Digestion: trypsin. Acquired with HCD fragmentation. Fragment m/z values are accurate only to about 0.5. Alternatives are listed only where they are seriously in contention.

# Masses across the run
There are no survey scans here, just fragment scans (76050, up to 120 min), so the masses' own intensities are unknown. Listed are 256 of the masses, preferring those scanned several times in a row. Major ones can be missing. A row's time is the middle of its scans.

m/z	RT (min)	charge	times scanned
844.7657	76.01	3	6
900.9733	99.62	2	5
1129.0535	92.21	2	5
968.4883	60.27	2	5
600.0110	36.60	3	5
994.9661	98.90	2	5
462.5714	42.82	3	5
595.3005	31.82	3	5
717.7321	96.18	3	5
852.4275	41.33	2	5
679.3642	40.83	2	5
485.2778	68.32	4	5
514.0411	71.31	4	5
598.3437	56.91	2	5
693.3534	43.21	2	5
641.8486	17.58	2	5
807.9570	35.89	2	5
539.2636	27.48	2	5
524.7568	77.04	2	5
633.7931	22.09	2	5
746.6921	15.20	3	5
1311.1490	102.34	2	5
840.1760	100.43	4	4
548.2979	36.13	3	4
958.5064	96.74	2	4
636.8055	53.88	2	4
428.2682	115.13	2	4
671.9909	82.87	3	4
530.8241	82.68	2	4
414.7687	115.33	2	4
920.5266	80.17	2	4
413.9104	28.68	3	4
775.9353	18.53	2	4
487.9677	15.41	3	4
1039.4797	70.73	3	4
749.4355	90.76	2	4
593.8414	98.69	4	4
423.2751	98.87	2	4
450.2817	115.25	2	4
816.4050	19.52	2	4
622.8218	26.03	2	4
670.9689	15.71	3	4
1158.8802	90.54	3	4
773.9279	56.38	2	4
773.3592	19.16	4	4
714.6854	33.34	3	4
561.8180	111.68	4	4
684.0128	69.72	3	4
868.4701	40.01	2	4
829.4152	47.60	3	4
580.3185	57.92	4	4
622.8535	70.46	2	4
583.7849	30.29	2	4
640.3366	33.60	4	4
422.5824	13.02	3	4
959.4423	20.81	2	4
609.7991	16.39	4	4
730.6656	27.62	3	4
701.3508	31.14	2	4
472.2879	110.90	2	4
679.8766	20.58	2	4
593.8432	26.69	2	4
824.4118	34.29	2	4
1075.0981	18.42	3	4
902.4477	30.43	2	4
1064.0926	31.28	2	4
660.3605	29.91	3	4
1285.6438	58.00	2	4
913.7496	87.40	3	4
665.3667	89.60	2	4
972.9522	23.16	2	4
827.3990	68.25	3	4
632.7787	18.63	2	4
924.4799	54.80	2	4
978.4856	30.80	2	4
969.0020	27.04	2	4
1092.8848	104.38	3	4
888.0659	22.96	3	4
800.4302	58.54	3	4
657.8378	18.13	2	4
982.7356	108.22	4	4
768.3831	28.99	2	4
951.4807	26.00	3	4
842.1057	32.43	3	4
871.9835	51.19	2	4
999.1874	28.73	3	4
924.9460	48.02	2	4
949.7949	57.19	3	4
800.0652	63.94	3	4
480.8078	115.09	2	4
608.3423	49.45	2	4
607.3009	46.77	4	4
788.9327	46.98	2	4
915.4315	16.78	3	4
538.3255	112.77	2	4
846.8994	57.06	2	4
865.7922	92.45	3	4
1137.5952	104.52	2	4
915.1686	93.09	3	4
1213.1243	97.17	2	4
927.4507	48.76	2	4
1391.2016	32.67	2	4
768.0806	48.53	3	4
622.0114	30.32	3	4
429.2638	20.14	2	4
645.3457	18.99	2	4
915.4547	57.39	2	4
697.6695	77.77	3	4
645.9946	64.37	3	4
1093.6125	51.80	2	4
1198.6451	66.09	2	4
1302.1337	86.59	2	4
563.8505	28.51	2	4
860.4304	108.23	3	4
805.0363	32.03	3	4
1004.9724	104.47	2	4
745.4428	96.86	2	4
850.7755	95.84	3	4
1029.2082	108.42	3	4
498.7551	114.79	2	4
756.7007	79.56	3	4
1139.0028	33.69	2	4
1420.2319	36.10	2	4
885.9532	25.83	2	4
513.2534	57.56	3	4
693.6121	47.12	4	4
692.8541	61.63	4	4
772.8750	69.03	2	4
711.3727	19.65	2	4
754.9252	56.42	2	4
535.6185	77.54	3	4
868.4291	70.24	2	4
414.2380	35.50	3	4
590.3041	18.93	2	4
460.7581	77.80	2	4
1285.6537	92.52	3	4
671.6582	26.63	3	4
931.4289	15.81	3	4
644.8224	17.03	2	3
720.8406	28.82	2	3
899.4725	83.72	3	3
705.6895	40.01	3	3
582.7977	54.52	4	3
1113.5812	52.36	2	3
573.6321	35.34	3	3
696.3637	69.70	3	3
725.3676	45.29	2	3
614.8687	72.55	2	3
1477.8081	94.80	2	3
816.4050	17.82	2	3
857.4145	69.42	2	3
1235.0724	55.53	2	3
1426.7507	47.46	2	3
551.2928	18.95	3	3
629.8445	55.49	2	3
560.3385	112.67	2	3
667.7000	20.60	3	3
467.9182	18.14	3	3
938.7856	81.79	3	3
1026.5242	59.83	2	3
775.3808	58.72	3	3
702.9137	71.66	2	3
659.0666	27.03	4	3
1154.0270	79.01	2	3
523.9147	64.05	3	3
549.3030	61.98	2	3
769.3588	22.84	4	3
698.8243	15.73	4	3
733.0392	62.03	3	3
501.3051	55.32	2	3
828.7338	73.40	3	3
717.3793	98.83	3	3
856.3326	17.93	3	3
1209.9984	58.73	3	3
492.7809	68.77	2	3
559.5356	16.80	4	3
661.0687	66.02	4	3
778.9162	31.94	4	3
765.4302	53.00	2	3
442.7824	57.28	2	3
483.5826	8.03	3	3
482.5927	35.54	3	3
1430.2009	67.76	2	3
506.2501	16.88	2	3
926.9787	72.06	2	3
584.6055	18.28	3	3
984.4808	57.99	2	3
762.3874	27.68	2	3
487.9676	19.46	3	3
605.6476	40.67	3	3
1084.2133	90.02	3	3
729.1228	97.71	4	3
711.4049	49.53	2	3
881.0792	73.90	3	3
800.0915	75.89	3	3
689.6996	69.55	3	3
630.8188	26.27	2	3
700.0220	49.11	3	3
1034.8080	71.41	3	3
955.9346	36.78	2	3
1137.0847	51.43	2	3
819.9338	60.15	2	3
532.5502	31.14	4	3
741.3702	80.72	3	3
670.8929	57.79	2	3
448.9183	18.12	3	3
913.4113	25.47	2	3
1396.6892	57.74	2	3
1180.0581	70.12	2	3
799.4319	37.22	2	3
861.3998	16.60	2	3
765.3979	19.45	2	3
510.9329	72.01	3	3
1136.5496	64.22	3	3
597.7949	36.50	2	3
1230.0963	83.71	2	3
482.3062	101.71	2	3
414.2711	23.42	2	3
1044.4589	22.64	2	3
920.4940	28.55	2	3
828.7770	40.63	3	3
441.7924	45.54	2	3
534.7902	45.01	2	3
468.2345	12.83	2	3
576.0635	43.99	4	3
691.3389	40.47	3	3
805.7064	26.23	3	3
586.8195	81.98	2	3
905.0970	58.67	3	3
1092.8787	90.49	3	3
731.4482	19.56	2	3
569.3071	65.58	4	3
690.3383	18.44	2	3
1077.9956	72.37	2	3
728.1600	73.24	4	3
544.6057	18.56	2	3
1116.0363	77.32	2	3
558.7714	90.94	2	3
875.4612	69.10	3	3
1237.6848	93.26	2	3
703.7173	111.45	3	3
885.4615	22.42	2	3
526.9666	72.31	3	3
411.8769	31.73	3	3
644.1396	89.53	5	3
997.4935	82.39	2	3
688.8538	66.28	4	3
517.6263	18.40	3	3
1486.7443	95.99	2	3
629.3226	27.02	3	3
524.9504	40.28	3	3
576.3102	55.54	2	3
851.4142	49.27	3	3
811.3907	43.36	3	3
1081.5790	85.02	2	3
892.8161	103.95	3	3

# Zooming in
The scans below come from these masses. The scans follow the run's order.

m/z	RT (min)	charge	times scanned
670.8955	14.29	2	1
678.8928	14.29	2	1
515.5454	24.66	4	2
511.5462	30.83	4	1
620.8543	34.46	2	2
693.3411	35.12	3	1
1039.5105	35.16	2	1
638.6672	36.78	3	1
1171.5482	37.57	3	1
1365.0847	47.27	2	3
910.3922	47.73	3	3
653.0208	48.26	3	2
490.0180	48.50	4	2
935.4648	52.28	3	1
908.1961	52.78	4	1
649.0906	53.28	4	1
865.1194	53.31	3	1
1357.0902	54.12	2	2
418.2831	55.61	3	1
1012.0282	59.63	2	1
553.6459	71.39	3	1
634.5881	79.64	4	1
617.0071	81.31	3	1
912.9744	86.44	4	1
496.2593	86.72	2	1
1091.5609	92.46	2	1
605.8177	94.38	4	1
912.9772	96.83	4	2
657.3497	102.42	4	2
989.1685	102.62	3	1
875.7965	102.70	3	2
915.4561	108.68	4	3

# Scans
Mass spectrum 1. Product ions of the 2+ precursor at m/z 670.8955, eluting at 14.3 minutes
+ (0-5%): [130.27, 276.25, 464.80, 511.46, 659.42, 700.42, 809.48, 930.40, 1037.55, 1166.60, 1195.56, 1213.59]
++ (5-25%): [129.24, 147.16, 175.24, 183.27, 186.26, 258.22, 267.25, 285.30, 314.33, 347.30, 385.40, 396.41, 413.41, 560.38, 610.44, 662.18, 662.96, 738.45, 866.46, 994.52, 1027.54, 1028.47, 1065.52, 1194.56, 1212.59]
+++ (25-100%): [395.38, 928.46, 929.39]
Top candidate: KGKVPMNIVAQR - 0.99
Fragment matches:
- 175.24: y1
- 186.26: b2
- 285.30: y2-18
- 314.33: b3
- 385.40: a4
- 395.38: b4-18
- 413.41: b4
- 464.80: y8(2+)
- 662.18: p-18(2+)
- 700.42: y6
- 738.45: b7-17
- 928.46: y8
- 929.39: y8+i
- 1027.54: y9
- 1028.47: y9+i

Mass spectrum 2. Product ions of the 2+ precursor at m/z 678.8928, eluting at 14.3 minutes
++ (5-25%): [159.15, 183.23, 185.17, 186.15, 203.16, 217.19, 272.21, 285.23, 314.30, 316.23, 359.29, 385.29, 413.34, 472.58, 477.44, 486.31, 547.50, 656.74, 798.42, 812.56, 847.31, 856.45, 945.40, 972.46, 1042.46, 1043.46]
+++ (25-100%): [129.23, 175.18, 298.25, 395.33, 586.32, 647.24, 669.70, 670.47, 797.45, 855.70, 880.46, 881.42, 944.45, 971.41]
Compared with scan 1, the neutral mass is about 15.99 Da heavier. Shared peaks include scan 1's b3, b4 and y1. Shifted by that mass: scan 1's y8 to 944.45.
Top candidate: KGKVPM[Oxidation]NIVAQR - 0.99
Fragment matches:
- 175.18: y1
- 285.23: y2-18
- 314.30: b3
- 385.29: a4
- 395.33: b4-18
- 413.34: b4
- 586.32: y5
- 669.70: p-18(2+)
- 847.31: y7
- 944.45: y8
- 945.40: y8+i

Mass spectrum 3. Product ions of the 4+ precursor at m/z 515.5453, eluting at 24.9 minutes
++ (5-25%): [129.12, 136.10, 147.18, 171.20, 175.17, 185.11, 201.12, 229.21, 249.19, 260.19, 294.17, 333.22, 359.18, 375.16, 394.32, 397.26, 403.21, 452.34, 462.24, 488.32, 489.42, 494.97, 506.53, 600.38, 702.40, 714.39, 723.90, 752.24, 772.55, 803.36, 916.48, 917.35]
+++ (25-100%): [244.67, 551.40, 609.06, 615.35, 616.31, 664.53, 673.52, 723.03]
Top candidate: M[Oxidation]RVLVVEDNALLRHHLK - 0.99
Fragment matches:
- 129.12: y1-18
- 147.18: y1
- 260.19: y2
- 375.16: a3
- 397.26: y3
- 403.21: b3
- 488.32: a4
- 551.40: y9(2+)
- 609.06: y10(2+)
- 615.35: b5
- 616.31: b5+i
- 664.53: y11-18(2+)
- 673.52: y11(2+)
- 714.39: b6
- 723.03: y12(2+)
- 772.55: y13(2+)
- 803.36: y6
- 916.48: y7
- 917.35: y7+i

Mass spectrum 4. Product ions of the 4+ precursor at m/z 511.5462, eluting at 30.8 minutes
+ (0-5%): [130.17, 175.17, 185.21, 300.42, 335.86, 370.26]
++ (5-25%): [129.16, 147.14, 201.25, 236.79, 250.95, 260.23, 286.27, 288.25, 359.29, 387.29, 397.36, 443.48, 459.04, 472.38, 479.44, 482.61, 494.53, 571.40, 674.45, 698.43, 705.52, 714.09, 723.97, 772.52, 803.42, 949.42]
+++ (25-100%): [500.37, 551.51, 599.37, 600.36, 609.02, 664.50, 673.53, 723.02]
Against scan 3, the neutral mass is about 16.00 Da lighter. Recurring here: scan 3's y2, y3, y6, y9(2+), y10(2+), y11(2+), y12(2+) and y13(2+). Shifted by that mass: that scan's b3 to 387.29, b5 to 599.37, b6 to 698.43.
Top candidate: MRVLVVEDNALLRHHLK - 0.99
Fragment matches:
- 129.16: y1-18
- 147.14: y1
- 250.95: b4(2+)
- 260.23: y2
- 288.25: b2
- 300.42: b5(2+)
- 359.29: a3
- 370.26: b3-17
- 387.29: b3
- 397.36: y3
- 459.04: y7(2+)
- 482.61: y12(3+)
- 494.53: y8(2+)
- 500.37: b4
- 551.51: y9(2+)
- 571.40: a5
- 599.37: b5
- 600.36: b5+i
- 609.02: y10(2+)
- 664.50: y11-18(2+)
- 673.53: y11(2+)
- 698.43: b6
- 714.09: y12-18(2+)
- 723.02: y12(2+)
- 772.52: y13(2+)
- 803.42: y6

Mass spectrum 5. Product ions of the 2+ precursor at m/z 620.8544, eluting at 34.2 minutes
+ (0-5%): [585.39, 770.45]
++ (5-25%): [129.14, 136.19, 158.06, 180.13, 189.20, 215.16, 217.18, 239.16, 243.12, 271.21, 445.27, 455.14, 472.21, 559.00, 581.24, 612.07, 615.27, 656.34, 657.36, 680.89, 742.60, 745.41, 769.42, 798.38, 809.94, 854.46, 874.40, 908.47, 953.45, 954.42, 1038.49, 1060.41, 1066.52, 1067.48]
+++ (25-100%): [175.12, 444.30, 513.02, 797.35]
Top candidate: SEVRLPN[Deamidated]GVLR - 0.99
Fragment matches:
- 158.06: y1-17
- 175.12: y1
- 217.18: b2
- 271.21: y2-17
- 444.30: y4
- 445.27: y4+i
- 455.14: b4-17
- 472.21: b4
- 513.02: y9(2+)
- 585.39: b5
- 612.07: p-18(2+)
- 656.34: y6
- 657.36: y6+i
- 769.42: y7
- 770.45: y7+i
- 797.35: b7
- 798.38: b7+i
- 854.46: b8
- 908.47: y8-17
- 953.45: b9
- 954.42: b9+i
- 1038.49: a10
- 1066.52: b10
- 1067.48: b10+i

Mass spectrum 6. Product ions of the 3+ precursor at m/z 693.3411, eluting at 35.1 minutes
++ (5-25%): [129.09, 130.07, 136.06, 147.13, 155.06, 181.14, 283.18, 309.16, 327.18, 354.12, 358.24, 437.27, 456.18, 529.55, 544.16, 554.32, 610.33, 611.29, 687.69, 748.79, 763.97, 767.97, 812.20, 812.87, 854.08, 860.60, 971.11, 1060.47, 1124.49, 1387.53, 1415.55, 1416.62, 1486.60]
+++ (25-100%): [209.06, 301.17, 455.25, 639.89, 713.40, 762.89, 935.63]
Top candidate: HAYGDQYRATDFVVPGPGK - 0.99
Fragment matches:
- 129.09: y1-18
- 136.06: Y immonium
- 147.13: y1
- 181.14: a2
- 209.06: b2
- 283.18: y3-18
- 301.17: y3
- 327.18: y7(2+)
- 354.12: b3-18
- 358.24: y4
- 437.27: y5-18
- 455.25: y5
- 456.18: y5+i
- 544.16: b5
- 554.32: y6
- 639.89: b11(2+)
- 687.69: p-18(3+)
- 713.40: b12(2+)
- 762.89: b13(2+)
- 767.97: y14(2+)
- 812.20: b14(2+)
- 854.08: y16(2+)
- 935.63: y17(2+)
- 971.11: y18(2+)

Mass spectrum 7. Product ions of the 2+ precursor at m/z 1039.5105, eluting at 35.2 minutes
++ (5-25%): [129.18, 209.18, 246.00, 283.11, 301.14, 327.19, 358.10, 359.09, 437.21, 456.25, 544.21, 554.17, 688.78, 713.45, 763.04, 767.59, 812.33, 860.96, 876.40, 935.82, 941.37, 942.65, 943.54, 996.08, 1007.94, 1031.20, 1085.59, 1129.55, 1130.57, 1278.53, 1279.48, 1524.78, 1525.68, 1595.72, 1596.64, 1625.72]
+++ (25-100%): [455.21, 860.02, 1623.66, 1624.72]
The same neutral mass as scan 6, at another charge and at about the same time. Recurring here: that scan's b12(2+), b13(2+), b14(2+), y3, y4, y5, y6 and y17(2+).
Top candidate: HAYGDQYRATDFVVPGPGK - 0.90
Fragment matches:
- 129.18: y1-18
- 209.18: b2
- 283.11: y3-18
- 301.14: y3
- 358.10: y4
- 437.21: y5-18
- 455.21: y5
- 456.25: y5+i
- 544.21: b5
- 554.17: y6
- 713.45: b12(2+)
- 763.04: b13(2+)
- 812.33: b14(2+)
- 935.82: y17(2+)
- 1278.53: b11
- 1279.48: b11+i
- 1524.78: b13
- 1595.72: a14
- 1623.66: b14
- 1624.72: b14+i

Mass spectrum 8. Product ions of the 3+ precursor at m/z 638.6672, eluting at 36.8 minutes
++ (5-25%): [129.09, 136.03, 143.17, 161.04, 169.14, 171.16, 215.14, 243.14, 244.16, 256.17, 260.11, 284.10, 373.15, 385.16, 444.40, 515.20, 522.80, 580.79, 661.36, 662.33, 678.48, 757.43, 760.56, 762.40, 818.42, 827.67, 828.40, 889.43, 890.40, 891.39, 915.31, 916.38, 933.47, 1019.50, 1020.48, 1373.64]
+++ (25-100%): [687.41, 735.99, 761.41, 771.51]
Top candidate: YELHHHVQITDPAIVAA - 0.99
Fragment matches:
- 136.03: Y immonium
- 161.04: y2
- 260.11: y3
- 373.15: y4
- 444.40: y5
- 515.20: a4
- 522.80: b8(2+)
- 662.33: b5-18
- 678.48: b11-18(2+)
- 687.41: b11(2+)
- 735.99: b12(2+)
- 757.43: y8
- 771.51: b13(2+)
- 827.67: b14(2+)
- 916.38: b7
- 1373.64: b11

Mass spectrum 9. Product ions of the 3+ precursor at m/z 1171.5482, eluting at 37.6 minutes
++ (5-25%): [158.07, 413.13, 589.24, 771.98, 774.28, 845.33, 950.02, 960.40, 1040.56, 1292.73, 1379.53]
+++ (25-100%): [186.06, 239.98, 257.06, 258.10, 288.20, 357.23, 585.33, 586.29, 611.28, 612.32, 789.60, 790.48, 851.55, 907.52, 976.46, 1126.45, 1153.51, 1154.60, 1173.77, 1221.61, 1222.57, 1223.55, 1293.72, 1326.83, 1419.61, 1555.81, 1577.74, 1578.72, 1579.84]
Top candidate: NAAFGQSGGAN[Deamidated]SDSNSVGNAQPTSAPSVESHPVLEK - 0.35; NAAFGQSGGANSDSNSVGNAQPTSAPSVESHPVLEK at M+1 - 0.30; NAAFGQSGGANSDSNSVGN[Deamidated]AQPTSAPSVESHPVLEK - 0.10; NAAFGQSGGANSDSN[Deamidated]SVGNAQPTSAPSVESHPVLEK - 0.10
Fragment matches under the best match:
- 158.07: a2
- 186.06: b2
- 239.98: b3-17
- 257.06: b3
- 585.33: y5
- 589.24: b6
- 611.28: y11(2+)
- 789.60: y15(2+)
- 976.46: b11
- 1221.61: y11
- 1292.73: y12
- 1326.83: y26(2+)
- 1379.53: b15
- 1419.61: y29(2+)
- 1577.74: y15

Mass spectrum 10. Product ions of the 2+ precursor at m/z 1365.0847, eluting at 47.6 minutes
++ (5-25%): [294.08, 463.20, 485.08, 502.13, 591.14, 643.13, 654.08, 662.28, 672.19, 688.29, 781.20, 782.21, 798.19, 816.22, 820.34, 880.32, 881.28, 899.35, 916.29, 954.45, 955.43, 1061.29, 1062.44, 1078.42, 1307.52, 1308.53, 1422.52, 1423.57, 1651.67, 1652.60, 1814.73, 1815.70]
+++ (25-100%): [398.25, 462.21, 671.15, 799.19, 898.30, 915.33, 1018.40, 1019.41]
Top candidate: TGDNNWQVYTQDSSDPTGTAEPAM[Oxidation]K - 0.99
Fragment matches:
- 294.08: y2
- 462.21: y4
- 463.20: y4+i
- 485.08: b5-17
- 502.13: b5
- 591.14: y5
- 662.28: y6
- 671.15: b6-17
- 672.19: b6-17+i
- 688.29: b6
- 798.19: b7-18
- 799.19: b7-17
- 816.22: b7
- 820.34: y8
- 898.30: b8-17
- 899.35: b8-17+i
- 915.33: b8
- 916.29: b8+i
- 1018.40: y10
- 1019.41: y10+i
- 1061.29: b9-17
- 1062.44: b9-17+i
- 1078.42: b9
- 1307.52: b11 or y13
- 1422.52: y14 or b12
- 1651.67: y16
- 1652.60: y16+i
- 1814.73: y17
- 1815.70: y17+i

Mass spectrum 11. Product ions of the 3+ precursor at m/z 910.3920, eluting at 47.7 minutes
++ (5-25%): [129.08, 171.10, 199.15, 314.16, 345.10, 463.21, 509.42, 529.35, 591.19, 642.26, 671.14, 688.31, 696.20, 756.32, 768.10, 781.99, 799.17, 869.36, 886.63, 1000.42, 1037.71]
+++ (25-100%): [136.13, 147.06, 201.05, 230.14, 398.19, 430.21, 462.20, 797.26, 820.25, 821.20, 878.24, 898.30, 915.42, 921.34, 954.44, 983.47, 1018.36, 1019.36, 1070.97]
Same neutral mass as scan 10, in a different charge state and at about the same time. Shared peaks include that scan's b6, b8, y4, y5, y8 and y10.
Top candidate: TGDNNWQVYTQDSSDPTGTAEPAM[Oxidation]K - 0.90
Fragment matches:
- 129.08: y1-18
- 136.13: Y immonium
- 147.06: y1
- 462.20: y4
- 463.21: y4+i
- 591.19: y5
- 671.14: b6-17
- 688.31: b6
- 799.17: b7-17 or b14(2+)
- 820.25: y8
- 898.30: b8-17
- 915.42: b8
- 921.34: y9
- 1000.42: y10-18
- 1018.36: y10
- 1019.36: y10+i

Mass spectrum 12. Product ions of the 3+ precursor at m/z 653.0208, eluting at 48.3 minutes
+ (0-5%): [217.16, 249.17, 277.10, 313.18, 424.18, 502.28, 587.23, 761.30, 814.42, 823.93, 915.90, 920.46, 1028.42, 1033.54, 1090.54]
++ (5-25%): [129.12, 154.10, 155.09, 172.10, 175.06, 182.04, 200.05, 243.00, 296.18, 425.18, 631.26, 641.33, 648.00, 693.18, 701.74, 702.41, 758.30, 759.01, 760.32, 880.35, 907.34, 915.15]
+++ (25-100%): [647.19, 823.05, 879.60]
Top candidate: QALELPRELFEEQAKR - 0.99
Fragment matches:
- 172.10: a2
- 175.06: y1
- 182.04: b2-18
- 200.05: b2
- 296.18: b3-17
- 313.18: b3
- 424.18: b4-18
- 425.18: b4-17
- 502.28: y4
- 631.26: y5
- 647.19: p-18(3+)
- 701.74: y11(2+)
- 758.30: y12(2+)
- 760.32: y6
- 761.30: y6+i
- 823.05: y13(2+)
- 879.60: y14(2+)
- 907.34: y7
- 915.15: y15(2+)
- 920.46: b8-17
- 1033.54: b9-17

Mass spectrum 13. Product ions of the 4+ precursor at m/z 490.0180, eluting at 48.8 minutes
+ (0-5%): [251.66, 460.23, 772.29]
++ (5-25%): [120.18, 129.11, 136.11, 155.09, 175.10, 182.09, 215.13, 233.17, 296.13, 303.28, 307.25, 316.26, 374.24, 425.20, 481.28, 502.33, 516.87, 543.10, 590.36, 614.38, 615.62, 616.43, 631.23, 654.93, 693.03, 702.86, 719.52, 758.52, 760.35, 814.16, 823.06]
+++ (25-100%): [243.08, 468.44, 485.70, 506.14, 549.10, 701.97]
Same neutral mass as scan 12, at another charge and at about the same time. The peaks in common include scan 12's y1, y4, y5, y6, y11(2+), y12(2+) and y13(2+).
Top candidate: QALELPRELFEEQAKR - 0.99
Fragment matches:
- 120.18: F immonium
- 175.10: y1
- 182.09: b2-18
- 251.66: y4(2+)
- 296.13: b3-17
- 303.28: y2
- 316.26: y5(2+)
- 374.24: y3
- 425.20: b4-17
- 460.23: b8-18(2+)
- 468.44: y11(3+)
- 485.70: p-18(4+)
- 502.33: y4
- 506.14: y12(3+)
- 516.87: b9-18(2+)
- 549.10: y13(3+)
- 590.36: b10-18(2+)
- 614.38: y5-17
- 631.23: y5
- 654.93: b11-18(2+)
- 693.03: y11-18(2+)
- 701.97: y11(2+)
- 719.52: b12-18(2+)
- 758.52: y12(2+)
- 760.35: y6
- 823.06: y13(2+)

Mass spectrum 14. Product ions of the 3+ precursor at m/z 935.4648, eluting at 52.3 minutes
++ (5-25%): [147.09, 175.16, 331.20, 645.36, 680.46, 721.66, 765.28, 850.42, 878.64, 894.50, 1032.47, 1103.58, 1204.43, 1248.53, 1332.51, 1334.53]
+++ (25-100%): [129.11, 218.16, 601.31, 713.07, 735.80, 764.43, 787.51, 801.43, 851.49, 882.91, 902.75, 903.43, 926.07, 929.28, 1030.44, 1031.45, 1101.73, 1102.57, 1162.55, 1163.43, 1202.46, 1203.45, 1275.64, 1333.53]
Top candidate: EITREYEAVAIGHMTAGGTVDEPISR at M+2 - 0.90
Fragment matches:
- 175.16: y1
- 601.31: y5
- 735.80: y14(2+) or b13(2+)
- 764.43: y15(2+)
- 851.49: b15(2+)
- 903.43: b7-18
- 1030.44: y10
- 1101.73: b21(2+) or y11
- 1162.55: b10
- 1163.43: b10+i
- 1202.46: y12
- 1275.64: b11
- 1332.51: b12
- 1333.53: y13
- 1334.53: y13+i

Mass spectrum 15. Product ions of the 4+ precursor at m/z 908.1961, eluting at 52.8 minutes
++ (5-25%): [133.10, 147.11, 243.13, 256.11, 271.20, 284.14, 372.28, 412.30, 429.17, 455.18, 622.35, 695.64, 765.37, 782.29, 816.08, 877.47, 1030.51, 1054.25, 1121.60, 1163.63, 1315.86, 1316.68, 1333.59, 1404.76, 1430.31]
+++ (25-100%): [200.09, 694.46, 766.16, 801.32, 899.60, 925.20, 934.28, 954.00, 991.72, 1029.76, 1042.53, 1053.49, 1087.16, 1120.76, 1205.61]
Top candidate: AAGATTANITQAIEQMRGGESVNDQGAEDQRQALK - 0.90
Fragment matches:
- 147.11: y1
- 200.09: b3
- 243.13: y2-17 or a4
- 271.20: b4
- 372.28: b5
- 455.18: b6-18
- 622.35: y11(2+)
- 816.08: y22(3+)
- 877.47: y24(3+)
- 954.00: y26(3+)
- 991.72: y27(3+)
- 1029.76: y19(2+) or y28(3+)
- 1053.49: y29(3+) or b12-18
- 1087.16: y30(3+)
- 1120.76: y31(3+)
- 1163.63: y33(3+)
- 1315.86: y24(2+)
- 1430.31: y26(2+)

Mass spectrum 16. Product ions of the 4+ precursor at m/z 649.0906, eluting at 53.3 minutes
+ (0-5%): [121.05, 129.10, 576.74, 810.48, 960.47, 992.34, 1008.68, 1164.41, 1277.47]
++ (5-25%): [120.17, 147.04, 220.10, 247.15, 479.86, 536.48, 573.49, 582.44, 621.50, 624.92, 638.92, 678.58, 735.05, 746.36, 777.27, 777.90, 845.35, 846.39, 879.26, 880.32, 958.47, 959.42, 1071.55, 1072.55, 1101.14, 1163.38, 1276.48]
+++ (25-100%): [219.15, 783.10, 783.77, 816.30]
Top candidate: FVSNERGGYDINGLILVEREGQK - 0.90
Fragment matches:
- 120.17: F immonium
- 129.10: y1-18
- 147.04: y1
- 219.15: a2
- 247.15: b2
- 479.86: y8(2+)
- 536.48: y9(2+)
- 621.50: y11(2+)
- 678.58: y12(2+)
- 735.05: y13(2+)
- 746.36: y6
- 783.10: y21(3+)
- 816.30: y22(3+) or b22(3+)
- 845.35: y7
- 846.39: y7+i
- 958.47: y8
- 959.42: y8+i
- 992.34: b9-18
- 1071.55: y9
- 1072.55: y9+i

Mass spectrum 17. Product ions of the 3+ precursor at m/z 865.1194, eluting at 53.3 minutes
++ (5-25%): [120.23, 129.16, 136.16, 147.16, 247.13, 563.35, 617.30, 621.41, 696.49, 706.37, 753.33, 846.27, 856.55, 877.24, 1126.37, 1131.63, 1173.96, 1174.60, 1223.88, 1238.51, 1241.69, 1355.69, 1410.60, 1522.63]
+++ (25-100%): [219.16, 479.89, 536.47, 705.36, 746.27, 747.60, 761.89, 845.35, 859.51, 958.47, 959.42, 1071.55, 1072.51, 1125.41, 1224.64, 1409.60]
Same neutral mass as scan 16, at another charge and at about the same time. The peaks in common include scan 16's y1, y6, y7, y8, y8(2+), y9, y9(2+) and y11(2+).
Top candidate: FVSNERGGYDINGLILVEREGQK - 0.99
Fragment matches:
- 136.16: Y immonium
- 147.16: y1
- 219.16: a2
- 247.13: b2
- 479.89: y8(2+)
- 536.47: y9(2+)
- 563.35: b10(2+)
- 617.30: y5
- 621.41: y11(2+)
- 696.49: b13-18(2+)
- 705.36: b13(2+)
- 746.27: y6
- 761.89: b14(2+)
- 845.35: y7
- 846.27: y7+i
- 958.47: y8
- 959.42: y8+i
- 1071.55: y9
- 1072.51: y9+i
- 1125.41: b10
- 1126.37: b10+i
- 1131.63: b20(2+)
- 1174.60: y21(2+)
- 1223.88: y22(2+) or b22(2+)
- 1238.51: b11
- 1241.69: y11
- 1355.69: y12
- 1409.60: b13
- 1410.60: b13+i
- 1522.63: b14

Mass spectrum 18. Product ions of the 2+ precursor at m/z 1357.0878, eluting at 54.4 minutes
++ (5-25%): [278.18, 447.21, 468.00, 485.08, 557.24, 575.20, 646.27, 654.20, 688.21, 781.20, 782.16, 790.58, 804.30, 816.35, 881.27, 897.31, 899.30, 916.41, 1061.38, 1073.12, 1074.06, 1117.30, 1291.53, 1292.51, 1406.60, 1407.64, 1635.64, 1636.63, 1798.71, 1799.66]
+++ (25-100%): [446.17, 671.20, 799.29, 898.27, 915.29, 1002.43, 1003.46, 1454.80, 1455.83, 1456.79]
Relative to scan 11, the neutral mass is about 15.99 Da lighter. Recurring here: that scan's b6 and b8. Shifted by that mass: that scan's y4 to 446.17, y5 to 575.20, y8 to 804.30, y10 to 1002.43.
Top candidate: TGDNNWQVYTQDSSDPTGTAEPAMK - 0.99
Fragment matches:
- 278.18: y2
- 446.17: y4
- 447.21: y4+i
- 485.08: b5-17
- 557.24: y5-18
- 575.20: y5
- 646.27: y6
- 671.20: b6-17
- 688.21: b6
- 799.29: b7-17
- 804.30: y8
- 816.35: b7
- 897.31: b8-18
- 898.27: b8-17
- 899.30: b8-17+i
- 915.29: b8
- 916.41: b8+i
- 1002.43: y10
- 1003.46: y10+i
- 1061.38: b9-17
- 1117.30: y11
- 1291.53: y13
- 1406.60: y14
- 1407.64: y14+i
- 1635.64: y16
- 1636.63: y16+i
- 1798.71: y17
- 1799.66: y17+i

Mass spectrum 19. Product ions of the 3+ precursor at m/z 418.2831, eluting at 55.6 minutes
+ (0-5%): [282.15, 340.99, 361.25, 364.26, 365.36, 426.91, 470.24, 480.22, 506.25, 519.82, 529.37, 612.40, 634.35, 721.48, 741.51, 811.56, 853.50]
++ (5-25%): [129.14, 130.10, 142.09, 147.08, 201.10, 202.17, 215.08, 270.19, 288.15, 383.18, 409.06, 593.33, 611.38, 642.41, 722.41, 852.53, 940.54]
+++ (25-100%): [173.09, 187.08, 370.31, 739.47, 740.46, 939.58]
Top candidate: NILTAILLLLR - 0.99
Fragment matches:
- 201.10: y3(2+)
- 270.19: y2-18
- 288.15: y2
- 340.99: b3
- 361.25: b7-18(2+)
- 370.31: b7(2+)
- 383.18: y3-18
- 426.91: b8(2+)
- 721.48: b7-18
- 739.47: b7
- 811.56: y7
- 852.53: b8
- 853.50: b8+i

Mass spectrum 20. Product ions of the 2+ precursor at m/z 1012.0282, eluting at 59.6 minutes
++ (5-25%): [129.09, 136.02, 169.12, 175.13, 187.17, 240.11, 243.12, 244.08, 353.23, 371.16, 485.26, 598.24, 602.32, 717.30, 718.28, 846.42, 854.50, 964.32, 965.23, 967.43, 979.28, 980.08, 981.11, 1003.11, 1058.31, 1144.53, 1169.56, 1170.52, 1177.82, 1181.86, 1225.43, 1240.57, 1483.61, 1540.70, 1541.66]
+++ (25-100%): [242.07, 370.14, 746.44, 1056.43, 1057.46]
Top candidate: LQQLGGGEAIPLEGREENI - 0.99
Fragment matches:
- 242.07: b2
- 353.23: b3-17
- 370.14: b3
- 371.16: b3+i
- 717.30: y6
- 718.28: y6+i
- 846.42: y7
- 854.50: b9
- 967.43: b10
- 1003.11: p-18(2+)
- 1056.43: y9
- 1057.46: y9+i
- 1169.56: y10
- 1240.57: y11
- 1483.61: y14
- 1540.70: y15
- 1541.66: y15+i

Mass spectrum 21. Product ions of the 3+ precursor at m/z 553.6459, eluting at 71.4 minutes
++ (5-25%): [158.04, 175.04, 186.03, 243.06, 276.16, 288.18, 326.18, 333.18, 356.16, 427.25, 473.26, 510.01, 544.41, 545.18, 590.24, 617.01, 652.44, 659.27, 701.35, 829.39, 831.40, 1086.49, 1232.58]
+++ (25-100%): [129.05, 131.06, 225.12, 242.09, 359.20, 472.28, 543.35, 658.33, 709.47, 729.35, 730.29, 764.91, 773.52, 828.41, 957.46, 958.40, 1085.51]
Top candidate: IQNAFKEVADALALR - 0.99
Fragment matches:
- 158.04: y1-17
- 175.04: y1
- 225.12: b2-17
- 242.09: b2
- 288.18: y2
- 356.16: b3
- 359.20: y3
- 427.25: b4
- 472.28: y4
- 473.26: y4+i
- 543.35: y5 or y10(2+)
- 617.01: y11(2+)
- 652.44: y12(2+)
- 658.33: y6
- 659.27: y6+i
- 709.47: y13(2+)
- 729.35: y7
- 730.29: y7+i
- 773.52: y14(2+)
- 828.41: y8
- 829.39: y8+i
- 831.40: b7
- 957.46: y9
- 958.40: y9+i
- 1085.51: y10
- 1086.49: y10+i
- 1232.58: y11

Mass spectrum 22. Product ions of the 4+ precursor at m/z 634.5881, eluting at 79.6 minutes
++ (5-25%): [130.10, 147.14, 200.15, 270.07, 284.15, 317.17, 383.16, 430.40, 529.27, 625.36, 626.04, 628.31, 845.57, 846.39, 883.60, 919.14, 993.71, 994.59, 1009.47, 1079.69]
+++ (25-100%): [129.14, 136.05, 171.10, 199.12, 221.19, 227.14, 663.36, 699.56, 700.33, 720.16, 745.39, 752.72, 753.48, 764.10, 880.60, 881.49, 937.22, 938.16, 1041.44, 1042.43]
Top candidate: KLN[Deamidated]GDVAATERELQYTSEVLGLK - 0.90
Fragment matches:
- 129.14: y1-18
- 136.05: Y immonium
- 147.14: y1
- 317.17: y3
- 430.40: y4
- 529.27: y5 or b5
- 626.04: y11(2+)
- 628.31: b6
- 699.56: b7 or b13(2+)
- 745.39: y7
- 764.10: b14(2+)
- 845.57: b15(2+)
- 846.39: y8
- 883.60: y15(2+)
- 919.14: y16(2+)
- 1009.47: y9

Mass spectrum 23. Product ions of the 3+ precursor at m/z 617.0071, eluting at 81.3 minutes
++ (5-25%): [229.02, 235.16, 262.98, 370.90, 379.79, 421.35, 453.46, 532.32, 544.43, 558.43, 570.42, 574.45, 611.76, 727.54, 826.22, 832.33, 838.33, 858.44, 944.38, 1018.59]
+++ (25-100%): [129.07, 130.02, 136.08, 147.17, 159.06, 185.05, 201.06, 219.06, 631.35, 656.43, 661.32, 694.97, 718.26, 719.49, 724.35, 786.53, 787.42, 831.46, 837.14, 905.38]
Top candidate: LRIMFPM[Oxidation]IISVEEVR - 0.98
Fragment matches:
- 136.08: b2(2+)
- 379.79: b6(2+)
- 453.46: b7(2+)
- 532.32: y4
- 631.35: y5
- 661.32: b5
- 718.26: y6
- 724.35: b12(2+)
- 831.46: y7
- 832.33: y7+i
- 905.38: b7
- 944.38: y8
- 1018.59: b8

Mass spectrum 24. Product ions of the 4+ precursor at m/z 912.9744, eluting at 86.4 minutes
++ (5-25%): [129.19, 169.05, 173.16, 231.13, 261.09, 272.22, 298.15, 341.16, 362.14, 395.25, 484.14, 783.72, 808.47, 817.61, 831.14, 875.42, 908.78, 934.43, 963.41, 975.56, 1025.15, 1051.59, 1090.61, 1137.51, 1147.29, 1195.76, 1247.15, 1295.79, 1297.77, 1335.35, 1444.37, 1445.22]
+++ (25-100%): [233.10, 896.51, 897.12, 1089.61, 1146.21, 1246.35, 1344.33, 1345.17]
Top candidate: IFTEDGVSIPVTVIEVEAN[Deamidated]RVTQVKDLANDGYR - 0.75; IFTEDGVSIPVTVIEVEANRVTQ[Deamidated]VKDLANDGYR - 0.20
Fragment matches under the best match:
- 233.10: a2
- 261.09: b2
- 362.14: b3
- 395.25: y3
- 808.47: y7
- 875.42: y15(2+)
- 896.51: y24(3+)
- 908.78: p-18(4+)
- 934.43: y25(3+) or a9
- 963.41: y26(3+)
- 975.56: y17(2+)
- 1025.15: y18(2+)
- 1051.59: y9
- 1089.61: y19(2+)
- 1146.21: y20(2+)
- 1195.76: y21(2+)
- 1246.35: y22(2+)
- 1295.79: y23(2+)
- 1335.35: y24-18(2+)
- 1344.33: y24(2+)
- 1444.37: y26(2+)

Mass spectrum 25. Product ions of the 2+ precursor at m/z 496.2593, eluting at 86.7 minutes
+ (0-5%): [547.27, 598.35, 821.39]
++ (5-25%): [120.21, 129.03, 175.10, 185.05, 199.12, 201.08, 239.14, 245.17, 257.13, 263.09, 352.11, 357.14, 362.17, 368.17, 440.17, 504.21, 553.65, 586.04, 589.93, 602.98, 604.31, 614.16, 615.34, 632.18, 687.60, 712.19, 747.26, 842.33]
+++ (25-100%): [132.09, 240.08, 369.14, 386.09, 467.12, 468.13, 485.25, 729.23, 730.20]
Top candidate: QQEVFDLI - 0.99
Fragment matches:
- 120.21: F immonium
- 132.09: y1
- 239.14: b2-18
- 240.08: b2-17
- 245.17: y2
- 257.13: b2
- 368.17: b3-18
- 369.14: b3-17
- 386.09: b3
- 467.12: b4-18
- 485.25: b4
- 604.31: a5
- 632.18: b5
- 729.23: b6-18
- 730.20: b6-18+i
- 747.26: b6
- 842.33: b7-18

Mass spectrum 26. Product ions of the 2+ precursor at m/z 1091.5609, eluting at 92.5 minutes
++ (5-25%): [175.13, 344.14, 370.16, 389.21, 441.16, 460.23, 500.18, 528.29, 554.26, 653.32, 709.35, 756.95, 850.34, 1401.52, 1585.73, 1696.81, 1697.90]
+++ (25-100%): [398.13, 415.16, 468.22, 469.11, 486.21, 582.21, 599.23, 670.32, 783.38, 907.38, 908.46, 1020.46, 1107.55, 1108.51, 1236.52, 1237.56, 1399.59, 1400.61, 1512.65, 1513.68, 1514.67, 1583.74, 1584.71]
Top candidate: ASNAAAIALYESLGFNEATIR - 0.99
Fragment matches:
- 175.13: y1
- 344.14: b4
- 389.21: y3
- 398.13: b5-17
- 415.16: b5
- 460.23: y4
- 468.22: b6-18
- 469.11: b6-17
- 486.21: b6
- 554.26: y10(2+)
- 582.21: b7-17
- 599.23: b7
- 653.32: b8-17
- 670.32: b8
- 756.95: y13(2+)
- 783.38: b9
- 850.34: y7
- 907.38: y8
- 908.46: y8+i
- 1020.46: y9
- 1107.55: y10
- 1108.51: y10+i
- 1236.52: y11
- 1237.56: y11+i
- 1399.59: y12
- 1400.61: y12+i
- 1512.65: y13
- 1513.68: y13+i
- 1583.74: y14
- 1584.71: y14+i
- 1696.81: y15
- 1697.90: y15+i

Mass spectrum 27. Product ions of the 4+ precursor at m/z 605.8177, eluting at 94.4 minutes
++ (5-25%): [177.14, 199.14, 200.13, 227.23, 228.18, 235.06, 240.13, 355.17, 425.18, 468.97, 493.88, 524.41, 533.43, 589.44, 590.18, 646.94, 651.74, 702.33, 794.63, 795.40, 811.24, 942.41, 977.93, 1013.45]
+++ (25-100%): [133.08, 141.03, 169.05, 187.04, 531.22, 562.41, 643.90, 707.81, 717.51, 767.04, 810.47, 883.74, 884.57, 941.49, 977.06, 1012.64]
Top candidate: EGLPAADFSVFYHLISIDRNR - 0.90
Fragment matches:
- 169.05: b2-18
- 187.04: b2
- 199.14: b4(2+)
- 493.88: y8(2+)
- 562.41: y9(2+)
- 643.90: y10(2+)
- 651.74: y16(3+)
- 707.81: y18(3+)
- 717.51: y11(2+)
- 767.04: y12(2+)
- 810.47: y13(2+)
- 941.49: y15(2+)
- 977.06: y16(2+)
- 1012.64: y17(2+)

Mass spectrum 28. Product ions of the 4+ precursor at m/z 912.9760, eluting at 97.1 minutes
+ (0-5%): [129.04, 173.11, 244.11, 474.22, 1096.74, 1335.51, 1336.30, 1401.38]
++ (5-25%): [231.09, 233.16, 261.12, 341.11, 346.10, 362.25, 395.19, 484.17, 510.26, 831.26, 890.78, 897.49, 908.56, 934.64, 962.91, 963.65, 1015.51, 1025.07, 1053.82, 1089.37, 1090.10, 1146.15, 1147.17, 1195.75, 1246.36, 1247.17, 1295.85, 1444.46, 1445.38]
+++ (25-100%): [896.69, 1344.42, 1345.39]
Top candidate: IFTEDGVSIPVTVIEVEANRVTQVKDLAN[Deamidated]DGYR - 0.40; IFTEDGVSIPVTVIEVEAN[Deamidated]RVTQVKDLANDGYR - 0.30; IFTEDGVSIPVTVIEVEANRVTQ[Deamidated]VKDLANDGYR - 0.15
Fragment matches under the best match:
- 233.16: a2
- 244.11: b2-17
- 261.12: b2
- 362.25: b3
- 395.19: y3
- 474.22: b4-17
- 510.26: y4
- 896.69: y24(3+)
- 908.56: p-18(4+)
- 934.64: y25(3+) or a9
- 963.65: y26(3+)
- 1025.07: y18(2+)
- 1053.82: y29(3+)
- 1096.74: y30(3+)
- 1146.15: y20(2+)
- 1195.75: y21(2+)
- 1246.36: y22(2+)
- 1295.85: y23(2+)
- 1344.42: y24(2+)
- 1444.46: y26(2+)

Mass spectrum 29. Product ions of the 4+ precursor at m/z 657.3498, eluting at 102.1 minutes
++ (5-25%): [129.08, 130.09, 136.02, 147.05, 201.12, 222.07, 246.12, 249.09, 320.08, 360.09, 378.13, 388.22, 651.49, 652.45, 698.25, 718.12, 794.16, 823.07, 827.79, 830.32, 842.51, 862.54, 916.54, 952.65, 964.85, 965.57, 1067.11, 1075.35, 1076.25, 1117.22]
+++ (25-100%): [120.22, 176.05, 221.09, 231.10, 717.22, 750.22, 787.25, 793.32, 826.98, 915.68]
Top candidate: FTEVGYVGKEVDSIIRDLTDAAVK at M+1 - 0.90
Fragment matches:
- 120.22: F immonium
- 129.08: y1-18
- 136.02: Y immonium
- 147.05: y1
- 221.09: a2
- 231.10: b2-18
- 246.12: y2
- 249.09: b2
- 360.09: b3-18
- 378.13: b3
- 388.22: y4
- 651.49: y12(2+)
- 717.22: y7 or y20(3+)
- 750.22: y21(3+)
- 793.32: y22(3+)
- 823.07: y15(2+)
- 826.98: y23(3+)
- 915.68: y17(2+)
- 964.85: y18(2+)
- 1075.35: y20(2+)

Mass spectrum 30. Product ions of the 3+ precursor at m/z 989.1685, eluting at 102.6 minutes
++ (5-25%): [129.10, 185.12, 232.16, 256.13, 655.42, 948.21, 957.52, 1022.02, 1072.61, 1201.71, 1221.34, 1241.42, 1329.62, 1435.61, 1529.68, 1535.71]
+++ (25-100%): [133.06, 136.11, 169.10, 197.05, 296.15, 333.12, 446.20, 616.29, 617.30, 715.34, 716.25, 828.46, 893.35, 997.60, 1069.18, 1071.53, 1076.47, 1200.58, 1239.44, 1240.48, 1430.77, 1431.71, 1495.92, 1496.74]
Top candidate: ELTERN[Deamidated]GFAGYPVVTEENELVGIITGR at M+1 - 0.90
Fragment matches:
- 136.11: Y immonium
- 232.16: y2
- 333.12: y3
- 446.20: y4
- 616.29: y6
- 617.30: y6+i
- 715.34: y7
- 716.25: y7+i
- 828.46: y8
- 957.52: y9
- 1069.18: b19(2+)
- 1071.53: y10
- 1072.61: y10+i
- 1076.47: b10
- 1200.58: y11
- 1201.71: y11+i
- 1239.44: b11
- 1240.48: b11+i
- 1329.62: y12
- 1430.77: y13
- 1431.71: y13+i
- 1435.61: b13
- 1529.68: y14

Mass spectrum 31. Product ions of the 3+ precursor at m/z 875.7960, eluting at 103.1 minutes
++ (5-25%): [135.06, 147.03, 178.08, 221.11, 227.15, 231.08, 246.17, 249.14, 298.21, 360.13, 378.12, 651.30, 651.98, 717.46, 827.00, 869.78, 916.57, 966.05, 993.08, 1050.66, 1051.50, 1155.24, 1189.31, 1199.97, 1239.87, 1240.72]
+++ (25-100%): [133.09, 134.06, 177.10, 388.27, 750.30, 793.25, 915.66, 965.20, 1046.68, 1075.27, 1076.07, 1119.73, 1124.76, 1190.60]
Top candidate: FTEVGYVGKEVDSIIRDLTDAAVK - 0.99
Fragment matches:
- 147.03: y1
- 221.11: a2
- 231.08: b2-18
- 246.17: y2
- 249.14: b2
- 360.13: b3-18
- 378.12: b3
- 388.27: y4
- 651.30: y12(2+)
- 717.46: y7
- 750.30: y21(3+)
- 793.25: y22(3+)
- 869.78: p-18(3+)
- 915.66: y17(2+)
- 965.20: y18(2+)
- 1046.68: y19(2+)
- 1075.27: y20(2+)
- 1119.73: b20(2+)
- 1124.76: y21(2+)
- 1155.24: b21(2+)
- 1189.31: y22(2+)
- 1190.60: b22(2+)
- 1239.87: y23(2+)

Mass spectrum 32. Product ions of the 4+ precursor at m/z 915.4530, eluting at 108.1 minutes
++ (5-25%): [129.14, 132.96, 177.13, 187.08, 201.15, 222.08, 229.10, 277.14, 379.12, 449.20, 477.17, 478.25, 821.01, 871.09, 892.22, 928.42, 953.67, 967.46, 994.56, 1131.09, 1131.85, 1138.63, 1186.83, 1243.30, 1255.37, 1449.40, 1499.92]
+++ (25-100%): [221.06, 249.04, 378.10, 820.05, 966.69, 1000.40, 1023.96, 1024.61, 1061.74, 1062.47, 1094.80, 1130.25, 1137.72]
Top candidate: TFEVLATN[Deamidated]GDTHLGGEDFDSRLINYLVEEFKK - 0.85
Fragment matches:
- 129.14: y1-18
- 221.06: a2
- 249.04: b2
- 378.10: b3
- 379.12: b3+i
- 449.20: a4
- 477.17: b4
- 478.25: b4+i
- 820.05: y13(2+)
- 892.22: y7
- 928.42: y24(3+)
- 953.67: b18(2+)
- 966.69: y25(3+)
- 1000.40: y26(3+)
- 1023.96: y27(3+)
- 1061.74: y28(3+)
- 1094.80: y29(3+)
- 1130.25: y19(2+)
- 1137.72: y30(3+)
- 1186.83: y20(2+) or y31(3+)
- 1255.37: y21(2+)
- 1449.40: y25(2+)
- 1499.92: y26(2+)

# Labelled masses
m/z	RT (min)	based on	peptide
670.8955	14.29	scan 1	KGKVPMNIVAQR
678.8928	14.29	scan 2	KGKVPM[Oxidation]NIVAQR
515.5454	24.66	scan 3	M[Oxidation]RVLVVEDNALLRHHLK
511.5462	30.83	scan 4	MRVLVVEDNALLRHHLK
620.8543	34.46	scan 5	SEVRLPN[Deamidated]GVLR
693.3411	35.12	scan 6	HAYGDQYRATDFVVPGPGK
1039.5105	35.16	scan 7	HAYGDQYRATDFVVPGPGK
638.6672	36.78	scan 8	YELHHHVQITDPAIVAA
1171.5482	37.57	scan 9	NAAFGQSGGAN[Deamidated]SDSNSVGNAQPTSAPSVESHPVLEK (only a guess)
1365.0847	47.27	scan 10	TGDNNWQVYTQDSSDPTGTAEPAM[Oxidation]K
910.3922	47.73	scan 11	TGDNNWQVYTQDSSDPTGTAEPAM[Oxidation]K
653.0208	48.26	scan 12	QALELPRELFEEQAKR
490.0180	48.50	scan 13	QALELPRELFEEQAKR
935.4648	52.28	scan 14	EITREYEAVAIGHMTAGGTVDEPISR at M+2
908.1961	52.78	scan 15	AAGATTANITQAIEQMRGGESVNDQGAEDQRQALK
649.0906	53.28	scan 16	FVSNERGGYDINGLILVEREGQK
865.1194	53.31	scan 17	FVSNERGGYDINGLILVEREGQK
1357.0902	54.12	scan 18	TGDNNWQVYTQDSSDPTGTAEPAMK
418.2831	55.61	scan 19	NILTAILLLLR
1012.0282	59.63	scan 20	LQQLGGGEAIPLEGREENI
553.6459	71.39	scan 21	IQNAFKEVADALALR
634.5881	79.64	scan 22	KLN[Deamidated]GDVAATERELQYTSEVLGLK
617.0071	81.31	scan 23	LRIMFPM[Oxidation]IISVEEVR
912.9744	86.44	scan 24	IFTEDGVSIPVTVIEVEAN[Deamidated]RVTQVKDLANDGYR (site uncertain)
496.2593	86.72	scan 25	QQEVFDLI
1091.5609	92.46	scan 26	ASNAAAIALYESLGFNEATIR
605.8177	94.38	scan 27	EGLPAADFSVFYHLISIDRNR
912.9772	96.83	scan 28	IFTEDGVSIPVTVIEVEANRVTQVKDLAN[Deamidated]DGYR (only a guess)
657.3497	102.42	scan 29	FTEVGYVGKEVDSIIRDLTDAAVK at M+1
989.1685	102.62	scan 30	ELTERN[Deamidated]GFAGYPVVTEENELVGIITGR at M+1
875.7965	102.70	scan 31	FTEVGYVGKEVDSIIRDLTDAAVK
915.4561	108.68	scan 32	TFEVLATN[Deamidated]GDTHLGGEDFDSRLINYLVEEFKK